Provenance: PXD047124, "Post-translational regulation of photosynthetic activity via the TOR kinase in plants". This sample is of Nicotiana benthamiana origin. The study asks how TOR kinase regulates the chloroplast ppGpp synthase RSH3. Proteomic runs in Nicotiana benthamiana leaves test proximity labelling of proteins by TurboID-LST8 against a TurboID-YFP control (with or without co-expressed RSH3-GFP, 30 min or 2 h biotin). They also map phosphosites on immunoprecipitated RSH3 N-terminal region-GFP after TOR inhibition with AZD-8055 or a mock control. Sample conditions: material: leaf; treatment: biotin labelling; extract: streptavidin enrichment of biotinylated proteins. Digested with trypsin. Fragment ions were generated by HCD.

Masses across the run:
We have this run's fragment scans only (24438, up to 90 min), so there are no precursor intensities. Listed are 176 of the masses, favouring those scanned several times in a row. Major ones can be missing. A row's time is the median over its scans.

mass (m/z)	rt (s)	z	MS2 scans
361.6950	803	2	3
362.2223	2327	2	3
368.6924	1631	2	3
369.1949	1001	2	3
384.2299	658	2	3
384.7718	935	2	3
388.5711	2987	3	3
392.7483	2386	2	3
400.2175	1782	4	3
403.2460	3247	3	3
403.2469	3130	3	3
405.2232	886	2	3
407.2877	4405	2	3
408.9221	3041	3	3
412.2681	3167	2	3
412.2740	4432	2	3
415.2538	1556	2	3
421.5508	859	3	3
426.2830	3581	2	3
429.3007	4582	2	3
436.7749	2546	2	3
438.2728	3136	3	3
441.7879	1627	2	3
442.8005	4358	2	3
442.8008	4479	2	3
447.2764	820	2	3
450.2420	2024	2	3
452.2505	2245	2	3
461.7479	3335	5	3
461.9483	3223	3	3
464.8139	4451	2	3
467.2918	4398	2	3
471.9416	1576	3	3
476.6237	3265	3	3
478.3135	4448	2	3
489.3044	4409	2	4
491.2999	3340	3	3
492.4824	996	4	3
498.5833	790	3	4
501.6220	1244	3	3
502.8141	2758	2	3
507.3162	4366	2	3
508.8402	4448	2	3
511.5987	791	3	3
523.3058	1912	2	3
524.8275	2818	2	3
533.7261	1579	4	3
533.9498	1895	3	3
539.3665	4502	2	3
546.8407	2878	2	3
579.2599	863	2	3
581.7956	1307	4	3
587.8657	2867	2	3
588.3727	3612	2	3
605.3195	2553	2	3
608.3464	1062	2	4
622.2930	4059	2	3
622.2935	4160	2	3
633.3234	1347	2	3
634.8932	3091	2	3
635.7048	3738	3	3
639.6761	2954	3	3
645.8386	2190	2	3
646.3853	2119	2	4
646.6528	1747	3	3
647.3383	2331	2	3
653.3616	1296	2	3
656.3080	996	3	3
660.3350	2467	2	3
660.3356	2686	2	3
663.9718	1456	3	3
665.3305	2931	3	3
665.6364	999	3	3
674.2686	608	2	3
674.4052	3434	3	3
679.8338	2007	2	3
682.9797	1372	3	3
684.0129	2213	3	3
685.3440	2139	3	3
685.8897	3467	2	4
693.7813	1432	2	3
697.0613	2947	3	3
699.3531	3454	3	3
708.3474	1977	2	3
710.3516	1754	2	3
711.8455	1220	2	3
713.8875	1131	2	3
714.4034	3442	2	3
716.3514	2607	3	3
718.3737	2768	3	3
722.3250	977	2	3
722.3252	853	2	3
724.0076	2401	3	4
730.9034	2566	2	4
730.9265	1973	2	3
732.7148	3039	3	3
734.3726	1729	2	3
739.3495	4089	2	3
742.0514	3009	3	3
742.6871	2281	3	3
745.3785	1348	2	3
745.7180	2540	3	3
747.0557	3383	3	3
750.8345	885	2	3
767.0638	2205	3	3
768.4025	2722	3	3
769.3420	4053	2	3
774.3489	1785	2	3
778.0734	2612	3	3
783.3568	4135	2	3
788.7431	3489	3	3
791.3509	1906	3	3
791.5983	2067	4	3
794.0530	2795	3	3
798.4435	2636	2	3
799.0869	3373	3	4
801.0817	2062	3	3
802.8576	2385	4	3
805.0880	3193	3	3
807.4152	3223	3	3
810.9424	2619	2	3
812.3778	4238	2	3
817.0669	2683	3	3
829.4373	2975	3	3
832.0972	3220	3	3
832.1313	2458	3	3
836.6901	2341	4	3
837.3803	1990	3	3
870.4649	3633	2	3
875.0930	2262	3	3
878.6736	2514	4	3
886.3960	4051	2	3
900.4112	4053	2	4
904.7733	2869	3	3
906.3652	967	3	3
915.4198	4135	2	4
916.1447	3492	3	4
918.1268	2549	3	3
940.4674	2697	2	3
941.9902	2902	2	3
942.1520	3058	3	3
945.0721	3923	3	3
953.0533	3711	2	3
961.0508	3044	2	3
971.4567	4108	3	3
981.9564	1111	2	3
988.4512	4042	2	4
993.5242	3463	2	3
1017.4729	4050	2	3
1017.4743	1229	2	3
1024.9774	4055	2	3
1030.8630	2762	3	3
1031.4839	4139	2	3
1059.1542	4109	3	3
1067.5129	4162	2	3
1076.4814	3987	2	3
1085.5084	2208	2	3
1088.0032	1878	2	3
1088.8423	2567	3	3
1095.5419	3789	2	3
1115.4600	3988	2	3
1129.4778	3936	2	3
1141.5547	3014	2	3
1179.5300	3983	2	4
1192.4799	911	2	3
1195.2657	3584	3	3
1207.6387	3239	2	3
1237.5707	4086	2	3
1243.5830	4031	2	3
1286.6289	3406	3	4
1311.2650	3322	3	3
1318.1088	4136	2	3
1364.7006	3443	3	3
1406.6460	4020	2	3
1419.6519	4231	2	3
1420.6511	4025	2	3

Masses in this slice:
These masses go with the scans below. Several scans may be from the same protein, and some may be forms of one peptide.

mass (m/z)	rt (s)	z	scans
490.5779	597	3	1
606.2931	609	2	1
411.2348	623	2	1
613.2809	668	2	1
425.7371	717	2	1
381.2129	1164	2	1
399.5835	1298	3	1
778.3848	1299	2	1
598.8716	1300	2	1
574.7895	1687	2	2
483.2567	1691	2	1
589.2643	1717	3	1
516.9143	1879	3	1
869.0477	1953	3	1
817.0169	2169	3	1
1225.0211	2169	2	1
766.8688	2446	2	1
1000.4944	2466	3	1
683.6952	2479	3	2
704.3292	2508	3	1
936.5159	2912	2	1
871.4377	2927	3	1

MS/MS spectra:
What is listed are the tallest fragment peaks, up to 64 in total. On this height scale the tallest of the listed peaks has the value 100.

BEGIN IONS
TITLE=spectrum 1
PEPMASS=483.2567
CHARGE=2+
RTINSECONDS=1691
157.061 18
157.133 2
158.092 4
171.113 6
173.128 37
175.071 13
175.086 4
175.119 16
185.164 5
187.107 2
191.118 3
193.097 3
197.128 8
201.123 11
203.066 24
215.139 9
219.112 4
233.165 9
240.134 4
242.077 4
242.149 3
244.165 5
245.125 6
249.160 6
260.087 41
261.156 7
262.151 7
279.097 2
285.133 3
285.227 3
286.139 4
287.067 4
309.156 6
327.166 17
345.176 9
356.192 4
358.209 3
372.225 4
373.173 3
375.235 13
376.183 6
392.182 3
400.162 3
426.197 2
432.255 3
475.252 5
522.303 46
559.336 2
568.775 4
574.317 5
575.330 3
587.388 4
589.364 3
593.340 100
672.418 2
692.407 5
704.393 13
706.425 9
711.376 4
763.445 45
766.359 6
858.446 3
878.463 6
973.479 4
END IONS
Marked peaks: y1 +R (175.12), y2 +S (262.15), y3 +L (375.24), y4 +F (522.30), y5 +A (593.34), y6 +L (706.43), y7 +G (763.45), b2 +SD (203.07), b3 +G (260.09), b4 +L (373.17), y1-NH3 (158.09), y2-NH3 (245.13), y3-NH3 (358.21), y5-H2O (575.33), b3-H2O (242.08), b5-H2O (426.20), a2 (175.07), a4 (345.18), int(GL) (171.11), int(LS-CO) (173.13), int(AF-CO) (191.12), int(LS) (201.12), int(AF) (219.11), int(GLA) (242.15), int(DGL) (286.14)
Peptide matches: {"SDGLAFLSR": "confident"}
Source protein: Probable VAMP-like protein At1g33475 (LOC104231348, A0A1U7X829, Nicotiana sylvestris)

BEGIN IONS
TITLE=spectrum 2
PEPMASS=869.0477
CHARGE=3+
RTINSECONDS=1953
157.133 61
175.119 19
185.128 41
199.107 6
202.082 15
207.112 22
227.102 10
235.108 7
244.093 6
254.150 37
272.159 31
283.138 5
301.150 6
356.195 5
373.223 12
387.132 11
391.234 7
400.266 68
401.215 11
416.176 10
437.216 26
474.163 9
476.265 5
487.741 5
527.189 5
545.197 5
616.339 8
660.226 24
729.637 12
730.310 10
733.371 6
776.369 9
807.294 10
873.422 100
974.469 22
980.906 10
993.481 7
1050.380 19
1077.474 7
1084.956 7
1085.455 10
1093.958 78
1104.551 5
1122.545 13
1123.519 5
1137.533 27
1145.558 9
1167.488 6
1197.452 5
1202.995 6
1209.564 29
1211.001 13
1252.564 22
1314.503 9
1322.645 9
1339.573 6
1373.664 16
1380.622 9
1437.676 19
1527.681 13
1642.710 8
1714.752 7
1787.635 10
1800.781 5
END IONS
Marked peaks: y1 +R (175.12), y3 +PK (400.27), y5 +TD (616.34), y6 +C[Carbamidomethyl] (776.37), y7 +P (873.42), y7++ (437.22), y8 +T (974.47), y8++ (487.74), y9 +Y (1137.53), y10 +D (1252.56), y11 +Q (1380.62), y12 +F (1527.68), y13 +D (1642.71), y15 +SA (1800.78), y16++ +C[Carbamidomethyl] (980.91), y18++ +PE (1093.96), y19++ +F (1167.49), y20++ +S (1211.00), b2 +AI (185.13), b3 +S (272.16), y18-H2O++ (1084.96), y18-NH3++ (1085.46), b3-H2O (254.15), b4-H2O (401.22), a2 (157.13), int(TP) (199.11), int(SF-CO) (207.11), int(PE) (227.10), int(SF) (235.11), int(QD) (244.09), int(PEC[Carbamidomethyl]) (387.13), int(PEC[Carbamidomethyl]S) (474.16), int(PEC[Carbamidomethyl]SA) (545.20), int(PEC[Carbamidomethyl]SAD) (660.23)
Peptide matches: {"AISFPEC[Carbamidomethyl]SADFQDYTPC[Carbamidomethyl]TDPKR": "confident"}
Source protein: Methyltransferase (LOC104241283, A0A1U7Y5K5, Nicotiana sylvestris)

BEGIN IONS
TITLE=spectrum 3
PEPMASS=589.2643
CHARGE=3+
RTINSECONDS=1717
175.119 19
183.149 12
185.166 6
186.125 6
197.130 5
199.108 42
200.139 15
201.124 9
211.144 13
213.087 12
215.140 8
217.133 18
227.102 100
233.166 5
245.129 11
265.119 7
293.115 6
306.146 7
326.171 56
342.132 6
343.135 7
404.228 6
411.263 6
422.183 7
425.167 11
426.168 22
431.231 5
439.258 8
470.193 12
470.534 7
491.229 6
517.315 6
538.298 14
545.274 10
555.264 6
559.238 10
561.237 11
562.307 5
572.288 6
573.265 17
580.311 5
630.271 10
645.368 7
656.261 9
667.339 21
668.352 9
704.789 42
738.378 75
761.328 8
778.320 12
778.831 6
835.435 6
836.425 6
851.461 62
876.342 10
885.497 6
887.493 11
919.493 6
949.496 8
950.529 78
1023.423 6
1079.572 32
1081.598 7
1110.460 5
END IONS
Marked peaks: y1 +R (175.12), y3 +C[Carbamidomethyl]S (422.18), y4 +H (559.24), y5 +A (630.27), y6 +M (761.33), y7 +D (876.34), y8 +F (1023.42), y9 +S (1110.46), y11++ +SN (656.26), y12++ +P (704.79), y12+++ (470.19), y13++ +F (778.32), b2 +LP (211.14), y2-NH3 (245.13), a2 (183.15)
Peptide matches: {"LPFPSNSFDMAHC[Carbamidomethyl]SR": "confident"}
Source protein: Methyltransferase (LOC104241283, A0A1U7Y5K5, Nicotiana sylvestris)

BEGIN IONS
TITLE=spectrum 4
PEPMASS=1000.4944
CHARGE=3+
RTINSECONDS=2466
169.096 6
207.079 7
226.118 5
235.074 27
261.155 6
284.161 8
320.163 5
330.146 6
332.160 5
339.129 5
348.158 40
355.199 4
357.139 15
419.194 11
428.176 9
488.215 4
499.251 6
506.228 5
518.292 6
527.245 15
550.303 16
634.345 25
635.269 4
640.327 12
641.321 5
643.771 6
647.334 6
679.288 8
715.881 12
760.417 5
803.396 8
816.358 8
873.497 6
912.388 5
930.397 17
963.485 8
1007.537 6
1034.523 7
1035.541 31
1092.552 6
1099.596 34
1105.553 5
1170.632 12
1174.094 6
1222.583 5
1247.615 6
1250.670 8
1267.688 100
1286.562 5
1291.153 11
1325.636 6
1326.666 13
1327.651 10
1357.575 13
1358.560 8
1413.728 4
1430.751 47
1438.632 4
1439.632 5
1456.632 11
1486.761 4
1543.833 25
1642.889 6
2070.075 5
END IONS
Marked peaks: y2 +NK (261.16), y4 +KE (518.29), y5 +E (647.33), y6 +L (760.42), y7 +L (873.50), y9 +PE (1099.60), y9++ (550.30), y10 +A (1170.63), y11 +P (1267.69), y11++ (634.35), y12 +Y (1430.75), y12++ (715.88), y13 +I (1543.83), y14 +V (1642.89), y19 (2070.08), y19++ (1035.54), y20++ +N (1092.55), y21++ +Y (1174.09), y22++ +F (1247.62), y23++ +S (1291.15), y24++ +A (1326.67), b2 +M[Oxidation]S (235.07), b3 +I (348.16), b4 +A (419.19), b5 +S (506.23), b7 +FY (816.36), b8 +N (930.40), b13 (1357.58), b14 +V (1456.63), y11-NH3 (1250.67), y12-NH3 (1413.73), b3-CH4SO (284.16), b3-H2O (330.15), b4-CH4SO (355.20), b5-H2O (488.22), b8-H2O (912.39), b14-H2O (1438.63), a2 (207.08), a3 (320.16), int(PA) (169.10), int(YPA) (332.16), int(PGSD) (357.14), int(PGSDA) (428.18), int(PGSDAV) (527.25), b14-H2O isotope (1439.63)
Peptide matches: {"M[Oxidation]SIASFYNPGSDAVIYPAPELLEKENK": "tentative", "M[Oxidation]SLASFYNPGSDAVIYPAPELLEKENK": "tentative"}
I/L variants: identical fragment masses.
Source protein: aminocyclopropanecarboxylate oxidase (NbACO2b, A0A8J9SKY7, Nicotiana benthamiana)

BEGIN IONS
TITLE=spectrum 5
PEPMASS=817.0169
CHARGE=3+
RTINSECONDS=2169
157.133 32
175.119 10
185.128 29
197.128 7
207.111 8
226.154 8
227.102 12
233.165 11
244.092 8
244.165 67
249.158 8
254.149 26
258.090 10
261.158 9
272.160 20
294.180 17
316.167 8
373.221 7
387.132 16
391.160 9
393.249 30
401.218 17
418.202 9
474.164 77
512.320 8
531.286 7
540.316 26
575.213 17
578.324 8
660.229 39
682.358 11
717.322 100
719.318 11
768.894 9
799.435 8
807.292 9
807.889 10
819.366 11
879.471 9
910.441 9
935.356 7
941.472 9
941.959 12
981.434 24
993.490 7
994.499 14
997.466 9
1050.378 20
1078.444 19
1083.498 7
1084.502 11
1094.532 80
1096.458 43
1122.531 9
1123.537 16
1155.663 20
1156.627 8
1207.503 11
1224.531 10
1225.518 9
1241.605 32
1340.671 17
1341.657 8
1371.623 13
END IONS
Against scan 2, this peptide measures about 156.09 Da lighter. Shared peaks include scan 2's b2 and b3. Shifted by that mass: that scan's y7 to 717.32 (y6 here), y9 to 981.43 (y8 here), y10 to 1096.46 (y9 here).
Marked peaks: y2 +PK (244.17), y6 (717.32), y8 +YT (981.43), y9 +D (1096.46), b2 +AI (185.13), b3 +S (272.16), b10 (1078.44), b11 +F (1225.52), y2-H2O (226.15), b3-H2O (254.15), b4-H2O (401.22), b11-H2O (1207.50), a2 (157.13), int(PEC[Carbamidomethyl]) (387.13), int(DFQ) (391.16), int(PEC[Carbamidomethyl]S) (474.16), int(PEC[Carbamidomethyl]SAD) (660.23)
Peptide matches: {"AISFPEC[Carbamidomethyl]SADFQDYTPC[Carbamidomethyl]TDPK": "fairly confident"}
Source protein: Methyltransferase (LOC104241283, A0A1U7Y5K5, Nicotiana sylvestris)

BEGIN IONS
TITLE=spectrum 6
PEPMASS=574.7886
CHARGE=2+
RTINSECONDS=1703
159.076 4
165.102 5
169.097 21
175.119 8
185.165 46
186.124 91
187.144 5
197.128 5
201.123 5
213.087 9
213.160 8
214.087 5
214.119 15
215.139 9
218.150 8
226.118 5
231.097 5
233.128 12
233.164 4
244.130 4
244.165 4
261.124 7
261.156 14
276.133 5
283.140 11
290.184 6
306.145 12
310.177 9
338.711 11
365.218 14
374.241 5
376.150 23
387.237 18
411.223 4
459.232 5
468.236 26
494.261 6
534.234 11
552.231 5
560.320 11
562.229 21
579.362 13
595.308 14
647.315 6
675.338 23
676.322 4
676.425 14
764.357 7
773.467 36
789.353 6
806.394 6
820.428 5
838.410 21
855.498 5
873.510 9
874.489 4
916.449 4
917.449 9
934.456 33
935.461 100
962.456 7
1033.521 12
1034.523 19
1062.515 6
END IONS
Marked peaks: y2 +NK (261.16), y3 +I (374.24), y4 +W (560.32), y5 +D (675.34), y6 +Y (838.41), y7 +P (935.46), y7++ (468.24), y8 +V (1034.52), b2 +NV (214.12), y2-NH3 (244.13), y7-H2O (917.45), y7-H2O++ (459.23), a2 (186.12), int(PYD) (376.15), int(PYDW) (562.23), int(PYDWIN) (789.35)
Peptide matches: {"NVPYDWINK": "confident"}
Source protein: Methyltransferase (LOC104241283, A0A1U7Y5K5, Nicotiana sylvestris)

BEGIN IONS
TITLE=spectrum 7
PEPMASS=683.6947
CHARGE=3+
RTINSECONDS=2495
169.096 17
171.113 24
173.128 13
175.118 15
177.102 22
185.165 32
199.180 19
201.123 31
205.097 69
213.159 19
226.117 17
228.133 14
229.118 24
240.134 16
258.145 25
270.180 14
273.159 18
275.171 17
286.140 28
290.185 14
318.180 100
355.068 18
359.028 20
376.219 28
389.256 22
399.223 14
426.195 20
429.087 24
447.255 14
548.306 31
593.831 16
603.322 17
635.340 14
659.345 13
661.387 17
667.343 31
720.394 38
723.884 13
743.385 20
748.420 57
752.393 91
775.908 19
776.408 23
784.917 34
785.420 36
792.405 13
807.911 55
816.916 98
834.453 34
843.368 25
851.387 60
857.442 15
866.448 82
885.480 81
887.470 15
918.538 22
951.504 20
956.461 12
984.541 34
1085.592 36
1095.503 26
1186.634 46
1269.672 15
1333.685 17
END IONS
Marked peaks: y2 +QK (275.17), y3 +T (376.22), y4 +A (447.26), y5 +T (548.31), y6 +L (661.39), y7 +S (748.42), y8 +H (885.48), y9 +V (984.54), y10 +T (1085.59), y11 +T (1186.63), y11++ (593.83), y12 +M[Oxidation] (1333.69), y12++ (667.34), y13++ +L (723.88), y14++ +G (752.39), y15++ +E (816.92), y16++ +V (866.45), y18++ +GI (951.50), b2 +FG (205.10), b3 +I (318.18), y2-NH3 (258.15), y12-CH4SO (1269.67), y12-CH4SO++ (635.34), y14-CH4SO++ (720.39), y14-H2O++ (743.39), y15-CH4SO++ (784.92), y15-H2O++ (807.91), y16-CH4SO++ (834.45), y16-H2O++ (857.44), a2 (177.10), a3 (290.19), int(GI) (171.11), int(TV-CO) (173.13), int(IV-CO) (185.17), int(TV) (201.12), int(IV) (213.16), int(VE) (229.12), int(GIV) (270.18), int(VEG) (286.14), int(GIVE) (399.22), y15-CH4SO++ isotope (785.42)
Peptide matches: {"FGIVEGLM[Oxidation]TTVHSLTATQK": "tentative", "FGIVEGLM[Oxidation]TTVHSITATQK": "tentative"}
I/L variants: identical fragment masses.
Source protein: Glyceraldehyde-3-phosphate dehydrogenase, cytosolic (GAPC, P09094, Nicotiana tabacum)

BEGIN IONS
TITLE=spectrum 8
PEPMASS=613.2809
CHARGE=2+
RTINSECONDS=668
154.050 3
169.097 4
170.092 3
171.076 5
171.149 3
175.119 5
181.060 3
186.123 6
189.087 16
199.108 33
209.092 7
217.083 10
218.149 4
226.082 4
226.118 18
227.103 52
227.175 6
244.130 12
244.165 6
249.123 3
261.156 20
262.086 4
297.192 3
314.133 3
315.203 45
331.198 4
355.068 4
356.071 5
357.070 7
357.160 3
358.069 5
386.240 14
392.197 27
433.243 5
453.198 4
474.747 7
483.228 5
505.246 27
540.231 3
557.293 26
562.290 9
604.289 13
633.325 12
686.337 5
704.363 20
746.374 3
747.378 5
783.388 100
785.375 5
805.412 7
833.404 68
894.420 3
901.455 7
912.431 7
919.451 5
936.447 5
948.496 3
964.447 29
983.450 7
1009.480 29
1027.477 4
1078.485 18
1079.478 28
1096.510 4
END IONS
Marked peaks: y2 +PK (244.17), y3 +S (331.20), y5 +PE (557.29), y6 +E (686.34), y7 +P (783.39), y7++ (392.20), y8 +E (912.43), y9 +P (1009.48), y9++ (505.25), b2 +SE (217.08), b3 +P (314.13), b5 +EP (540.23), y8-H2O (894.42), a2 (189.09), int(EPEP) (453.20)
Peptide matches: {"SEPEPEPESPK": "confident"}
Source protein: Uncharacterized protein At5g49945-like (LOC104233500, A0A1U7XE17, Nicotiana sylvestris)

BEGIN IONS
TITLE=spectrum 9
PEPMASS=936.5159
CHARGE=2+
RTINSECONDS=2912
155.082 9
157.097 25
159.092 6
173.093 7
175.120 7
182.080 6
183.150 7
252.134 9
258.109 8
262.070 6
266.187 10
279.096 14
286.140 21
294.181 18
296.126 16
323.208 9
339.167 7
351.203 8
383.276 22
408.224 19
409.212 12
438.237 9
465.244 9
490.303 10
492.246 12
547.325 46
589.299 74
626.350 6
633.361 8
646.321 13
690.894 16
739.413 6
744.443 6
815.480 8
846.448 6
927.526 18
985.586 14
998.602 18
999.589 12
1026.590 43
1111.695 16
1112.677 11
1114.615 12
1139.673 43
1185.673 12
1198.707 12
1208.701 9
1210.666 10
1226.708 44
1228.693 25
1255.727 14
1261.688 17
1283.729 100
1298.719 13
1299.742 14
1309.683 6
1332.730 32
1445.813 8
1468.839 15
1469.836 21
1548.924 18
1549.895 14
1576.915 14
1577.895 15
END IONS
Marked peaks: y1 +Y (182.08), y2 +N (296.13), y4 +PV (492.25), y5 +P (589.30), y6 +G (646.32), b3 +ILR (383.28), b8 (927.53), b9 +V (1026.59), b10 +L (1139.67), b11 +S (1226.71), b12 +G (1283.73), b13++ +P (690.89), b14++ +P (739.41), b15 +V (1576.92), y2-NH3 (279.10), b11-H2O (1208.70), b12-H2O++ (633.36), a9 (998.60), a11 (1198.71), a12 (1255.73), int(PG) (155.08), int(GPP) (252.13), int(PPV) (294.18), int(SGPP) (339.17), int(GPPV) (351.20), int(PPVN) (408.22), imm(W) (159.09)
Peptide matches: {"ILRPGGFWVLSGPPVNY": "confident"}
Source protein: Methyltransferase (LOC104241283, A0A1U7Y5K5, Nicotiana sylvestris)

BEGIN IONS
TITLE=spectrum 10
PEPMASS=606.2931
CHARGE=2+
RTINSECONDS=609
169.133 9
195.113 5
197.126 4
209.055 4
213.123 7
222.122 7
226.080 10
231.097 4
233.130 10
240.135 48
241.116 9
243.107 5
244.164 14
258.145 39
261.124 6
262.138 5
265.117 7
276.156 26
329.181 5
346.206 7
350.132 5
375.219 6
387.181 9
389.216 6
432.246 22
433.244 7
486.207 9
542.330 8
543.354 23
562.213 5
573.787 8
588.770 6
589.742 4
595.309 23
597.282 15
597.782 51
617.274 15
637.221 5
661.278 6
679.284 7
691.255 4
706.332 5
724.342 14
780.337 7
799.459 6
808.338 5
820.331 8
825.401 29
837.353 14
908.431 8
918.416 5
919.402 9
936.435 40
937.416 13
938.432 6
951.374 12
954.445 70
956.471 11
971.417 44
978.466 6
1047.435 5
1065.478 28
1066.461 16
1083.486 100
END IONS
Marked peaks: y2 +EK (276.16), y3 +V (375.22), y4 +G (432.25), y5 +Y (595.31), y6 +E (724.34), y7 +T (825.40), y8 +E (954.45), y9 +E (1083.49), b2 +KE (258.15), b3 +E (387.18), b5 +TE (617.27), b6 +Y (780.34), b7 +G (837.35), b8 +V (936.44), b9 +E (1065.48), y6-H2O (706.33), y8-NH3 (937.42), y9-NH3 (1066.46), b2-H2O (240.14), b2-NH3 (241.12), b7-NH3 (820.33), b8-H2O (918.42), b8-NH3 (919.40), a8 (908.43), prec-H2O++ (597.28), prec-NH3++ (597.78), int(ET) (231.10), int(EYG) (350.13)
Peptide matches: {"KEETEYGVEK": "confident"}
Source protein: Methyltransferase (LOC104241283, A0A1U7Y5K5, Nicotiana sylvestris)

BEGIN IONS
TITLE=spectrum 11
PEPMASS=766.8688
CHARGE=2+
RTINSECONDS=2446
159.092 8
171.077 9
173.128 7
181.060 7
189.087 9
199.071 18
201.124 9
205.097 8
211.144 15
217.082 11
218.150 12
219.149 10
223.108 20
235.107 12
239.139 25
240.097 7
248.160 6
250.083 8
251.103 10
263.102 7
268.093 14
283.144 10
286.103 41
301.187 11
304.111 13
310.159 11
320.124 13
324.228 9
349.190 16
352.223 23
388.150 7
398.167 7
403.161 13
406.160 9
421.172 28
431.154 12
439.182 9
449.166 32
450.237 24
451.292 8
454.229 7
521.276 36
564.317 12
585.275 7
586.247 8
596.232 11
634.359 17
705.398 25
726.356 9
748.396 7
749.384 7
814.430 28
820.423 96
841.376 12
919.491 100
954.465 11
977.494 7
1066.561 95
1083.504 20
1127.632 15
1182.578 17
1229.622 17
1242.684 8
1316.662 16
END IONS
Marked peaks: y2 +AK (218.15), y3 +M (349.19), y4 +T (450.24), y5 +A (521.28), y6 +I (634.36), y7 +A (705.40), y8 +D (820.42), y9 +V (919.49), y10 +F (1066.56), y11 +Y (1229.62), y12 +S (1316.66), b2 +ES (217.08), b3 +S (304.11), b10 (1083.50), y2-NH3 (201.12), b2-H2O (199.07), b3-H2O (286.10), b4-H2O (449.17), b5-H2O (596.23), a2 (189.09), int(SY-CO) (223.11), int(SY) (251.10)
Peptide matches: {"ESSYFVDAIATMAK": "confident"}
Source protein: Methyltransferase (LOC104241283, A0A1U7Y5K5, Nicotiana sylvestris)

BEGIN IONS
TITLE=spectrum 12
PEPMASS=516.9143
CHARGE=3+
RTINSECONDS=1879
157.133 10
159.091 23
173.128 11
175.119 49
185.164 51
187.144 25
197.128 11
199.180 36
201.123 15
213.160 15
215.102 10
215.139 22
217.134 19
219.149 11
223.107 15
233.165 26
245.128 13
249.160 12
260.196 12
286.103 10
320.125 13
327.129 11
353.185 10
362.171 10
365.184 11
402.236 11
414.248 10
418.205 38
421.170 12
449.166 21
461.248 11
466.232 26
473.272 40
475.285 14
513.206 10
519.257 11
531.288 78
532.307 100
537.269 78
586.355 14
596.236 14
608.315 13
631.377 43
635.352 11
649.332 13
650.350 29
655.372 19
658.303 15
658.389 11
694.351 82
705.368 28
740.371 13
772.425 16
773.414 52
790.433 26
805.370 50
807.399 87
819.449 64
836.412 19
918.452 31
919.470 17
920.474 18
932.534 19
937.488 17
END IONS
Against scan 11, this peptide measures about 16.00 Da heavier. Moved by the same mass: that scan's y3 to 365.18, y4 to 466.23, y5 to 537.27, y6 to 650.35, y8 to 836.41.
Marked peaks: y3 +M[Oxidation]AK (365.18), y4 +T (466.23), y5 +A (537.27), y6 +I (650.35), y8 +DA (836.41), y2-NH3 (201.12), y5-CH4SO (473.27), y5-H2O (519.26), y6-CH4SO (586.36), y9-NH3 (918.45), y12-NH3++ (658.30), b3-H2O (286.10), b4-H2O (449.17), b5-H2O (596.24)
Peptide matches: {"ESSYFVDAIATM[Oxidation]AK": "fairly confident"}
Source protein: Methyltransferase (LOC104241283, A0A1U7Y5K5, Nicotiana sylvestris)

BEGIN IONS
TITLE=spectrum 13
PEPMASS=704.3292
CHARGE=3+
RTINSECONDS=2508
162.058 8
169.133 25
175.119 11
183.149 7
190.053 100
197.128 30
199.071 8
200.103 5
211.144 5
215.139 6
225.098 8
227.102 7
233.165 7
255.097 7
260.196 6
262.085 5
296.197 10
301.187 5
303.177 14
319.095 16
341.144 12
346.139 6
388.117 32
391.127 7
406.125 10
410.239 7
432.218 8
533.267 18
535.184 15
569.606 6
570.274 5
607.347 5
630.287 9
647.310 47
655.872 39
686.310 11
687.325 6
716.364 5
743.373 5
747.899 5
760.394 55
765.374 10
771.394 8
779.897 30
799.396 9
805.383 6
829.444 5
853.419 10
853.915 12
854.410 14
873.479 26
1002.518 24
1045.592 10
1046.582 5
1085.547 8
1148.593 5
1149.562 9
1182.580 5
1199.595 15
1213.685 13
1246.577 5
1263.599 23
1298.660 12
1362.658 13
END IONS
Marked peaks: y1 +R (175.12), y2 +Q (303.18), y3 +E (432.22), y4 +T (533.27), y5 +N (647.31), y6 +L (760.39), y7 +L (873.48), y8 +E (1002.52), y9 +M[Oxidation] (1149.56), y10 +N (1263.60), y11 +V (1362.66), y13++ +PV (779.90), b1 +[Acetyl]-M[Oxidation] (190.05), b2 +E (319.10), b3 +S (406.13), y5-NH3 (630.29), y6-NH3 (743.37), y10-CH4SO (1199.60), y10-NH3 (1246.58), y11-CH4SO (1298.66), y13-CH4SO++ (747.90), b2-CH4SO (255.10), b3-H2O (388.12), b4-H2O (535.18), a1 (162.06), int(PV-CO) (169.13), int(PV) (197.13), int(NM[Oxidation]) (262.09), int(PVV) (296.20), int(NM[Oxidation]E) (391.13), int(PVVN) (410.24)
Peptide matches: {"[Acetyl]-M[Oxidation]ESFPVVNM[Oxidation]ELLNTEQR": "confident"}
Source protein: a variant or close relative of aminocyclopropanecarboxylate oxidase (NbACO2b, A0A8J9SKY7, Nicotiana benthamiana)

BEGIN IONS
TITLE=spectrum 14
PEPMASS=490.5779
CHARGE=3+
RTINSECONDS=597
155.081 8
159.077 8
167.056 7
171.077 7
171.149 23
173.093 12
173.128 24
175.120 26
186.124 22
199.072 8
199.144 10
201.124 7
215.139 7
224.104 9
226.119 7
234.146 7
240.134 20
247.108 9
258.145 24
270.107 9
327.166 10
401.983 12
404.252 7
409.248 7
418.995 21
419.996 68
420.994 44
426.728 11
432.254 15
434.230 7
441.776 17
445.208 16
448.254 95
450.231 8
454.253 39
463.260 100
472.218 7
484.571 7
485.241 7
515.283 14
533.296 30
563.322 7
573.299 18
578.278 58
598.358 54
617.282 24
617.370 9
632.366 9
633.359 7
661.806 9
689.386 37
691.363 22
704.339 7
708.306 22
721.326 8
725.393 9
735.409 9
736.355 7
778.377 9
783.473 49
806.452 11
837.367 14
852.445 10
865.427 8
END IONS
Marked peaks: y3 +KEK (404.25), y4 +E (533.30), y5 +V (632.37), y6 +G (689.39), y7 +Y (852.45), y7++ (426.73), b2 +KE (258.15), b5 +ETE (617.28), b7 +YG (837.37), b11++ (661.81), y4-H2O (515.28), b2-H2O (240.13), prec-NH3+++ (484.57)
Peptide matches: {"KEETEYGVEKEK with an M+1 precursor": "confident"}
Source protein: Methyltransferase (LOC104241283, A0A1U7Y5K5, Nicotiana sylvestris)

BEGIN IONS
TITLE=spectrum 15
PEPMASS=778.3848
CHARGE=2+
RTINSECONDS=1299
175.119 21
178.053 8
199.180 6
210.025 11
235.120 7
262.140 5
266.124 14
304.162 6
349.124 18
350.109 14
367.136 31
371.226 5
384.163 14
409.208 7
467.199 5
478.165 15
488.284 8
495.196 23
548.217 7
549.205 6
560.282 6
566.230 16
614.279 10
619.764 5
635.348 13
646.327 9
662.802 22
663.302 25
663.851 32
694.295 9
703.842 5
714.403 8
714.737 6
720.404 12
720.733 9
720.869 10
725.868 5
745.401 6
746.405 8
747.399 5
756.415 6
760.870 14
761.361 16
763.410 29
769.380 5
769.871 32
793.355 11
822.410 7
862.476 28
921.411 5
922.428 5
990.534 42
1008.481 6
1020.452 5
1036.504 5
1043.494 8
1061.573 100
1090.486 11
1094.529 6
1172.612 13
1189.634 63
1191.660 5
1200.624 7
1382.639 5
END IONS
Marked peaks: y1 +R (175.12), y2 +E (304.16), y4 +AL (488.28), y5 +F (635.35), y6 +Q (763.41), y7 +V (862.48), y8 +Q (990.53), y9 +A (1061.57), y10 +Q (1189.63), y11++ +H (663.85), y12++ +N (720.87), b3 +DNH (367.14), b4 +Q (495.20), b5 +A (566.23), b6 +Q (694.30), b7 +V (793.36), b8 +Q (921.41), y6-H2O (745.40), y10-NH3 (1172.61), b3-H2O (349.12), b3-NH3 (350.11), b4-NH3 (478.17), b5-H2O (548.22), b5-NH3 (549.21), a4 (467.20), prec-H2O++ (769.38), prec-NH3++ (769.87), int(HQ) (266.12)
Peptide matches: {"DNHQAQVQFALER": "confident"}
Source protein: Methyltransferase (LOC104241283, A0A1U7Y5K5, Nicotiana sylvestris)

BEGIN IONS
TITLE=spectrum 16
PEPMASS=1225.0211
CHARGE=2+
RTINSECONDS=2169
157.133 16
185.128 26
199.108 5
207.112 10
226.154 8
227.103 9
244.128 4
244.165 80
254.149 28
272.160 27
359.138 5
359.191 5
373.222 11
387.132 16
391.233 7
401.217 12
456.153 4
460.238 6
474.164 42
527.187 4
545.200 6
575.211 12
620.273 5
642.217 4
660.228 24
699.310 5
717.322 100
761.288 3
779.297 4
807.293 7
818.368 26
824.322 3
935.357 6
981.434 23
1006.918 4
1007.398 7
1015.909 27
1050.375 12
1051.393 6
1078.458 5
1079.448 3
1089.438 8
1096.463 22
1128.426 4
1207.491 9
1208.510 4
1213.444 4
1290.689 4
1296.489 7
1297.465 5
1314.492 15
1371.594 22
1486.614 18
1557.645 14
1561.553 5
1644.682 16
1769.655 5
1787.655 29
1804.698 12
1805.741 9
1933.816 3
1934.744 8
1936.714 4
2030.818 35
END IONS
Same neutral mass as scan 5, at another charge and at about the same time. Shared peaks include that scan's b2, b3, b10, y2, y6, y8 and y9.
Marked peaks: y2 +PK (244.17), y3 +D (359.19), y4 +T (460.24), y5 +C[Carbamidomethyl] (620.27), y6 +P (717.32), y7 +T (818.37), y8 +Y (981.43), y9 +D (1096.46), y11 +FQ (1371.59), y12 +D (1486.61), y13 +A (1557.65), y14 +S (1644.68), y15 +C[Carbamidomethyl] (1804.70), y17 +PE (2030.82), y17++ (1015.91), y18++ +F (1089.44), b2 +AI (185.13), b3 +S (272.16), b10 (1078.46), y2-H2O (226.15), y6-H2O (699.31), y9-NH3 (1079.45), y17-NH3++ (1007.40), b3-H2O (254.15), b4-H2O (401.22), b11-H2O (1207.49), a2 (157.13), int(TP) (199.11), int(PE) (227.10), int(TPC[Carbamidomethyl]) (359.14), int(PEC[Carbamidomethyl]) (387.13), int(PEC[Carbamidomethyl]S) (474.16), int(PEC[Carbamidomethyl]SA) (545.20), int(PEC[Carbamidomethyl]SAD) (660.23)
Peptide matches: {"AISFPEC[Carbamidomethyl]SADFQDYTPC[Carbamidomethyl]TDPK": "confident"}
Source protein: Methyltransferase (LOC104241283, A0A1U7Y5K5, Nicotiana sylvestris)

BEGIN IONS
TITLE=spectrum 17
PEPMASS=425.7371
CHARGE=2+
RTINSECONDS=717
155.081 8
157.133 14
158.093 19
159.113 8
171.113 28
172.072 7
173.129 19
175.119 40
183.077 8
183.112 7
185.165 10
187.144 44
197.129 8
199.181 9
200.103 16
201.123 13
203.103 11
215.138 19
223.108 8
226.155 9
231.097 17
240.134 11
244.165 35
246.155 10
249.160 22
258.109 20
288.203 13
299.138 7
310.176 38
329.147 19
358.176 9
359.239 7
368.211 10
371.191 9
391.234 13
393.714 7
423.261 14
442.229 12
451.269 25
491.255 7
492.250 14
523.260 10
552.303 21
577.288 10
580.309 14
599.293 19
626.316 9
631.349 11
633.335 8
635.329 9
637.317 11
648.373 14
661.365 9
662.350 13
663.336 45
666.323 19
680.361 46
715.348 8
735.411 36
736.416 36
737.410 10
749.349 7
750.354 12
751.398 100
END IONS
Marked peaks: y2 +YK (310.18), y3 +I (423.26), y4 +E (552.30), y5 +Q (680.36), y6 +A (751.40), b2 +VA (171.11), y5-H2O (662.35), y5-NH3 (663.34), int(AQE) (329.15), int(QEI) (371.19), int(AQEI) (442.23)
Peptide matches: {"VAQEIYK": "confident"}
Source protein: Uncharacterized protein At5g49945-like (LOC104233500, A0A1U7XE17, Nicotiana sylvestris)

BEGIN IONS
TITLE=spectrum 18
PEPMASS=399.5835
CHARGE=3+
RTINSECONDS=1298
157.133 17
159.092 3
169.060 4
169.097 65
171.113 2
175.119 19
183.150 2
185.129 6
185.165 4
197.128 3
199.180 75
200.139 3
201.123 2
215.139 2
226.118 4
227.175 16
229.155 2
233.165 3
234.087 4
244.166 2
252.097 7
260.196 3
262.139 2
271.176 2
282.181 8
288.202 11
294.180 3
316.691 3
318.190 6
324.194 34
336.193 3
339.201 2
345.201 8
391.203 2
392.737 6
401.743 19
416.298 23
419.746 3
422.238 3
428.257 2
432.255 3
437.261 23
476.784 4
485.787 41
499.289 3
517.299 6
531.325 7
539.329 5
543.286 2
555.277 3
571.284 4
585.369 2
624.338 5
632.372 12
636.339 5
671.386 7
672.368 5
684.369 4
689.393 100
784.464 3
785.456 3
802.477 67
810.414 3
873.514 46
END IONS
Marked peaks: y1 +R (175.12), y2 +I (288.20), y3 +K (416.30), y4 +D (531.33), y5 +T (632.37), y5++ (316.69), y6 +G (689.39), y6++ (345.20), y7 +I (802.48), y7++ (401.74), y8 +A (873.51), y8++ (437.26), y9++ +P (485.79), y9+++ (324.19), b2 +LL (227.18), y2-NH3 (271.18), y3-NH3++ (200.14), y6-H2O (671.39), y6-NH3 (672.37), y6-H2O++ (336.19), y7-H2O (784.46), y7-NH3 (785.46), y7-H2O++ (392.74), y8-H2O++ (428.26), y9-H2O++ (476.78), a2 (199.18), int(AI-CO) (157.13), int(PA) (169.10), int(IG) (171.11), int(AI) (185.13), int(LPA) (282.18), int(PAIG) (339.20), int(PAIGTD) (555.28)
Peptide matches: {"LLPAIGTDKIR": "confident"}
Source protein: Methyltransferase (LOC104241283, A0A1U7Y5K5, Nicotiana sylvestris)

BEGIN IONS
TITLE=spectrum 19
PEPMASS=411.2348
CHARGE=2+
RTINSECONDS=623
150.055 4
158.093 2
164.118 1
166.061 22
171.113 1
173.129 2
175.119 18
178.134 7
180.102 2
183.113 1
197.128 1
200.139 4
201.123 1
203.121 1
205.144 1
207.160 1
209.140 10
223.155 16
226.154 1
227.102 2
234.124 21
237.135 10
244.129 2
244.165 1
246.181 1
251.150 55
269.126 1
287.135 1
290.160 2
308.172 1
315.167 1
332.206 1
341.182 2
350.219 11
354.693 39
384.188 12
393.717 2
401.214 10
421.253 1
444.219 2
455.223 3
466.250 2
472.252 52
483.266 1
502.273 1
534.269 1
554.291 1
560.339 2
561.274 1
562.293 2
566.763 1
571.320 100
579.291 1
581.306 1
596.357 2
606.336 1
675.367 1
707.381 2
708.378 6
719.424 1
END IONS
Marked peaks: y1 +R (175.12), y3 +PE (401.21), y4 +A (472.25), y5 +V (571.32), y6 +H (708.38), y6++ (354.69), b2 +LH (251.15), b3 +V (350.22), b4 +A (421.25), y1-NH3 (158.09), y2-NH3 (287.14), y3-NH3 (384.19), y4-NH3 (455.22), y5-NH3 (554.29), b3-H2O (332.21), a2 (223.16), int(VA) (171.11), int(HV-CO) (209.14), int(PE) (227.10), int(HV) (237.14), int(HVA) (308.17)
Peptide matches: {"LHVAPER": "confident"}
Source protein: Methyltransferase (LOC104241283, A0A1U7Y5K5, Nicotiana sylvestris)

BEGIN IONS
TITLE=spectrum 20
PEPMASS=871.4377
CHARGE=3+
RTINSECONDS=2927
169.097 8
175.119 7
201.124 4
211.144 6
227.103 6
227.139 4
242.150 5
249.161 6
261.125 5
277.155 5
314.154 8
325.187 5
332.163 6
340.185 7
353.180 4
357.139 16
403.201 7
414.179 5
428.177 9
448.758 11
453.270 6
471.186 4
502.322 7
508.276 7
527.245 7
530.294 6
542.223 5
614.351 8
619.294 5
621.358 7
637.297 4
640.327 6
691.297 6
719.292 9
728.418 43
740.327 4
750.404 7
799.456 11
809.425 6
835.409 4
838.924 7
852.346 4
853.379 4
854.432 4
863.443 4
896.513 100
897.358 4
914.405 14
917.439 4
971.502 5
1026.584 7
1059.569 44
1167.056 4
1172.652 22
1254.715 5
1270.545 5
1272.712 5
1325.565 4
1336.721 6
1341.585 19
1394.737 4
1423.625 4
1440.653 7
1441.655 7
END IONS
Marked peaks: y4 (502.32), y6 +PE (728.42), y7 +A (799.46), y8 +P (896.51), y8++ (448.76), y9 +Y (1059.57), y9++ (530.29), y10 +I (1172.65), b3 +MSI (332.16), b4 +A (403.20), b6 +SF (637.30), b8 +YN (914.41), b12 (1270.55), b13 +A (1341.59), b14 +V (1440.65), y5-NH3 (614.35), y11-NH3 (1254.72), b3-H2O (314.15), b6-H2O (619.29), b14-NH3 (1423.63), int(PA) (169.10), int(SI) (201.12), int(PE) (227.10), int(IY-CO) (249.16), int(YP) (261.13), int(IY) (277.16), int(PEL) (340.19), int(PGSD) (357.14), int(PGSDA) (428.18), int(PELL) (453.27), int(PAPEL) (508.28), int(PGSDAV) (527.25), int(PAPELL) (621.36), b14 isotope (1441.66)
Peptide matches: {"MSIASFYNPGSDAVIYPAPELLEK": "tentative", "MSLASFYNPGSDAVIYPAPELLEK": "tentative"}
I/L variants: identical fragment masses.
Source protein: aminocyclopropanecarboxylate oxidase (NbACO2b, A0A8J9SKY7, Nicotiana benthamiana)

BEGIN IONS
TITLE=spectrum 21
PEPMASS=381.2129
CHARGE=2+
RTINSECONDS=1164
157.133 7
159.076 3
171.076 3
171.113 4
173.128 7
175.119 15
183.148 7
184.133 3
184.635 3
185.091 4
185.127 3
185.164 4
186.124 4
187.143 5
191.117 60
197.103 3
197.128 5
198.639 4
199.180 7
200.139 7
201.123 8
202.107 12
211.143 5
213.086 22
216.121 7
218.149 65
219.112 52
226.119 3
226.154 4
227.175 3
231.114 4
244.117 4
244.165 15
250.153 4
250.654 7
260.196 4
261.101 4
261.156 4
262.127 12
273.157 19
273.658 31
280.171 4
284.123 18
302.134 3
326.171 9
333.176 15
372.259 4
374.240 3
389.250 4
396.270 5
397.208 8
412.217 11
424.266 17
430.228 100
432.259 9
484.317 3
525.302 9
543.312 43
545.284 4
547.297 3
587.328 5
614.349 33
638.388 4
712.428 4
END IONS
Marked peaks: y2 +AK (218.15), y3 +D (333.18), y4 +P (430.23), y5 +L (543.31), y6 +A (614.35), b2 +FA (219.11), y2-H2O (200.14), y2-NH3 (201.12), y4-H2O (412.22), y5-H2O (525.30), a2 (191.12), int(AL-CO) (157.13), int(LP-CO) (183.15), int(PD-CO) (185.09), int(AL) (185.13), int(LP) (211.14), int(PD) (213.09), int(PDA) (284.12), int(LPD) (326.17), int(ALPD) (397.21)
Peptide matches: {"FALPDAK": "confident"}
Source protein: Uncharacterized protein At5g49945-like (LOC104233500, A0A1U7XE17, Nicotiana sylvestris)

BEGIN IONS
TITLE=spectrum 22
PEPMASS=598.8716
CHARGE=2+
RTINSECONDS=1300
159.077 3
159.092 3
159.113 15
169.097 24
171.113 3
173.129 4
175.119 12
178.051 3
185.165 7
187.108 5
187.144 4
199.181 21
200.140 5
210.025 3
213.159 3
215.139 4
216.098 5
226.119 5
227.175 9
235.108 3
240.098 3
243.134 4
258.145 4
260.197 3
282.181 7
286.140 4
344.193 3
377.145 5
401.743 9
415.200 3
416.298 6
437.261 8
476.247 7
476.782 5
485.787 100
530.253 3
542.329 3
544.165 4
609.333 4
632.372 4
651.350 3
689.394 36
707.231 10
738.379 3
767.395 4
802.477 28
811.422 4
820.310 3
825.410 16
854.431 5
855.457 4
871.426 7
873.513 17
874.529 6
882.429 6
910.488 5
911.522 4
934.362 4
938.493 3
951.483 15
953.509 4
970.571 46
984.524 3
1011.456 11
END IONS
Same neutral mass as scan 18, in a different charge state and at about the same time. The peaks in common include scan 18's y3, y5, y6, y7, y7++, y8, y8++ and y9++.
Marked peaks: y1 +R (175.12), y3 +KI (416.30), y5 +TD (632.37), y6 +G (689.39), y7 +I (802.48), y7++ (401.74), y8 +A (873.51), y8++ (437.26), y9 +P (970.57), y9++ (485.79), y10++ +L (542.33), b2 +LL (227.18), y9-H2O++ (476.78), a2 (199.18), int(GT) (159.08), int(PA) (169.10), int(IG) (171.11), int(LPA) (282.18)
Peptide matches: {"LLPAIGTDKIR": "confident"}
Source protein: Methyltransferase (LOC104241283, A0A1U7Y5K5, Nicotiana sylvestris)

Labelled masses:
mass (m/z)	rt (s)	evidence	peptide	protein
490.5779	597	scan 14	KEETEYGVEKEK with an M+1 precursor	Methyltransferase (A0A1U7Y5K5)
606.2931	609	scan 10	KEETEYGVEK	Methyltransferase (A0A1U7Y5K5)
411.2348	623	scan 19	LHVAPER	Methyltransferase (A0A1U7Y5K5)
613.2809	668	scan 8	SEPEPEPESPK	Uncharacterized protein At5g49945-like (A0A1U7XE17)
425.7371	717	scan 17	VAQEIYK	Uncharacterized protein At5g49945-like (A0A1U7XE17)
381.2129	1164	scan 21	FALPDAK	Uncharacterized protein At5g49945-like (A0A1U7XE17)
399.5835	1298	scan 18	LLPAIGTDKIR	Methyltransferase (A0A1U7Y5K5)
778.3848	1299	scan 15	DNHQAQVQFALER	Methyltransferase (A0A1U7Y5K5)
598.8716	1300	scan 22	LLPAIGTDKIR	Methyltransferase (A0A1U7Y5K5)
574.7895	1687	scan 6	NVPYDWINK	Methyltransferase (A0A1U7Y5K5)
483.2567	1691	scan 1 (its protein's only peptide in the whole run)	SDGLAFLSR	Probable VAMP-like protein At1g33475 (A0A1U7X829) (rests on one peptide)
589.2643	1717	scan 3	LPFPSNSFDMAHC[Carbamidomethyl]SR	Methyltransferase (A0A1U7Y5K5)
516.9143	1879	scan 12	ESSYFVDAIATM[Oxidation]AK	Methyltransferase (A0A1U7Y5K5)
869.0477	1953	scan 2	AISFPEC[Carbamidomethyl]SADFQDYTPC[Carbamidomethyl]TDPKR	Methyltransferase (A0A1U7Y5K5)
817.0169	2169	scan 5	AISFPEC[Carbamidomethyl]SADFQDYTPC[Carbamidomethyl]TDPK	Methyltransferase (A0A1U7Y5K5)
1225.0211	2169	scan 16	AISFPEC[Carbamidomethyl]SADFQDYTPC[Carbamidomethyl]TDPK	Methyltransferase (A0A1U7Y5K5)
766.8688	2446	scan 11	ESSYFVDAIATMAK	Methyltransferase (A0A1U7Y5K5)
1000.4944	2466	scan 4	M[Oxidation]SIASFYNPGSDAVIYPAPELLEKENK (I or L uncertain)	NbACO2b
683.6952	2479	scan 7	FGIVEGLM[Oxidation]TTVHSLTATQK (I or L uncertain)	GAPC
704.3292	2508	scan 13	[Acetyl]-M[Oxidation]ESFPVVNM[Oxidation]ELLNTEQR	a variant or close relative of NbACO2b
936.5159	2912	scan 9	ILRPGGFWVLSGPPVNY	Methyltransferase (A0A1U7Y5K5)
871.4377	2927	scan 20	MSIASFYNPGSDAVIYPAPELLEK (I or L uncertain)	NbACO2b

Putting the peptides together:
- Scans 2, 3, 5, 6, 9, 10, 11, 12, 14, 15, 16, 18, 19 and 22: 11 peptides of Methyltransferase (LOC104241283, A0A1U7Y5K5, Nicotiana sylvestris). These scans cover residues 69-90, 140-148, 226-238, 252-266, 285-301, 405-411, 440-450, 550-563 and 571-582 of its 597 residues.
- Scans 4, 13 and 20: 3 peptides of aminocyclopropanecarboxylate oxidase (NbACO2b, A0A8J9SKY7, Nicotiana benthamiana) or of its close relatives.
- Scans 8, 17 and 21: 3 peptides of Uncharacterized protein At5g49945-like (LOC104233500, A0A1U7XE17, Nicotiana sylvestris). These scans cover residues 155-165, 388-394 and 433-439 of its 497 residues.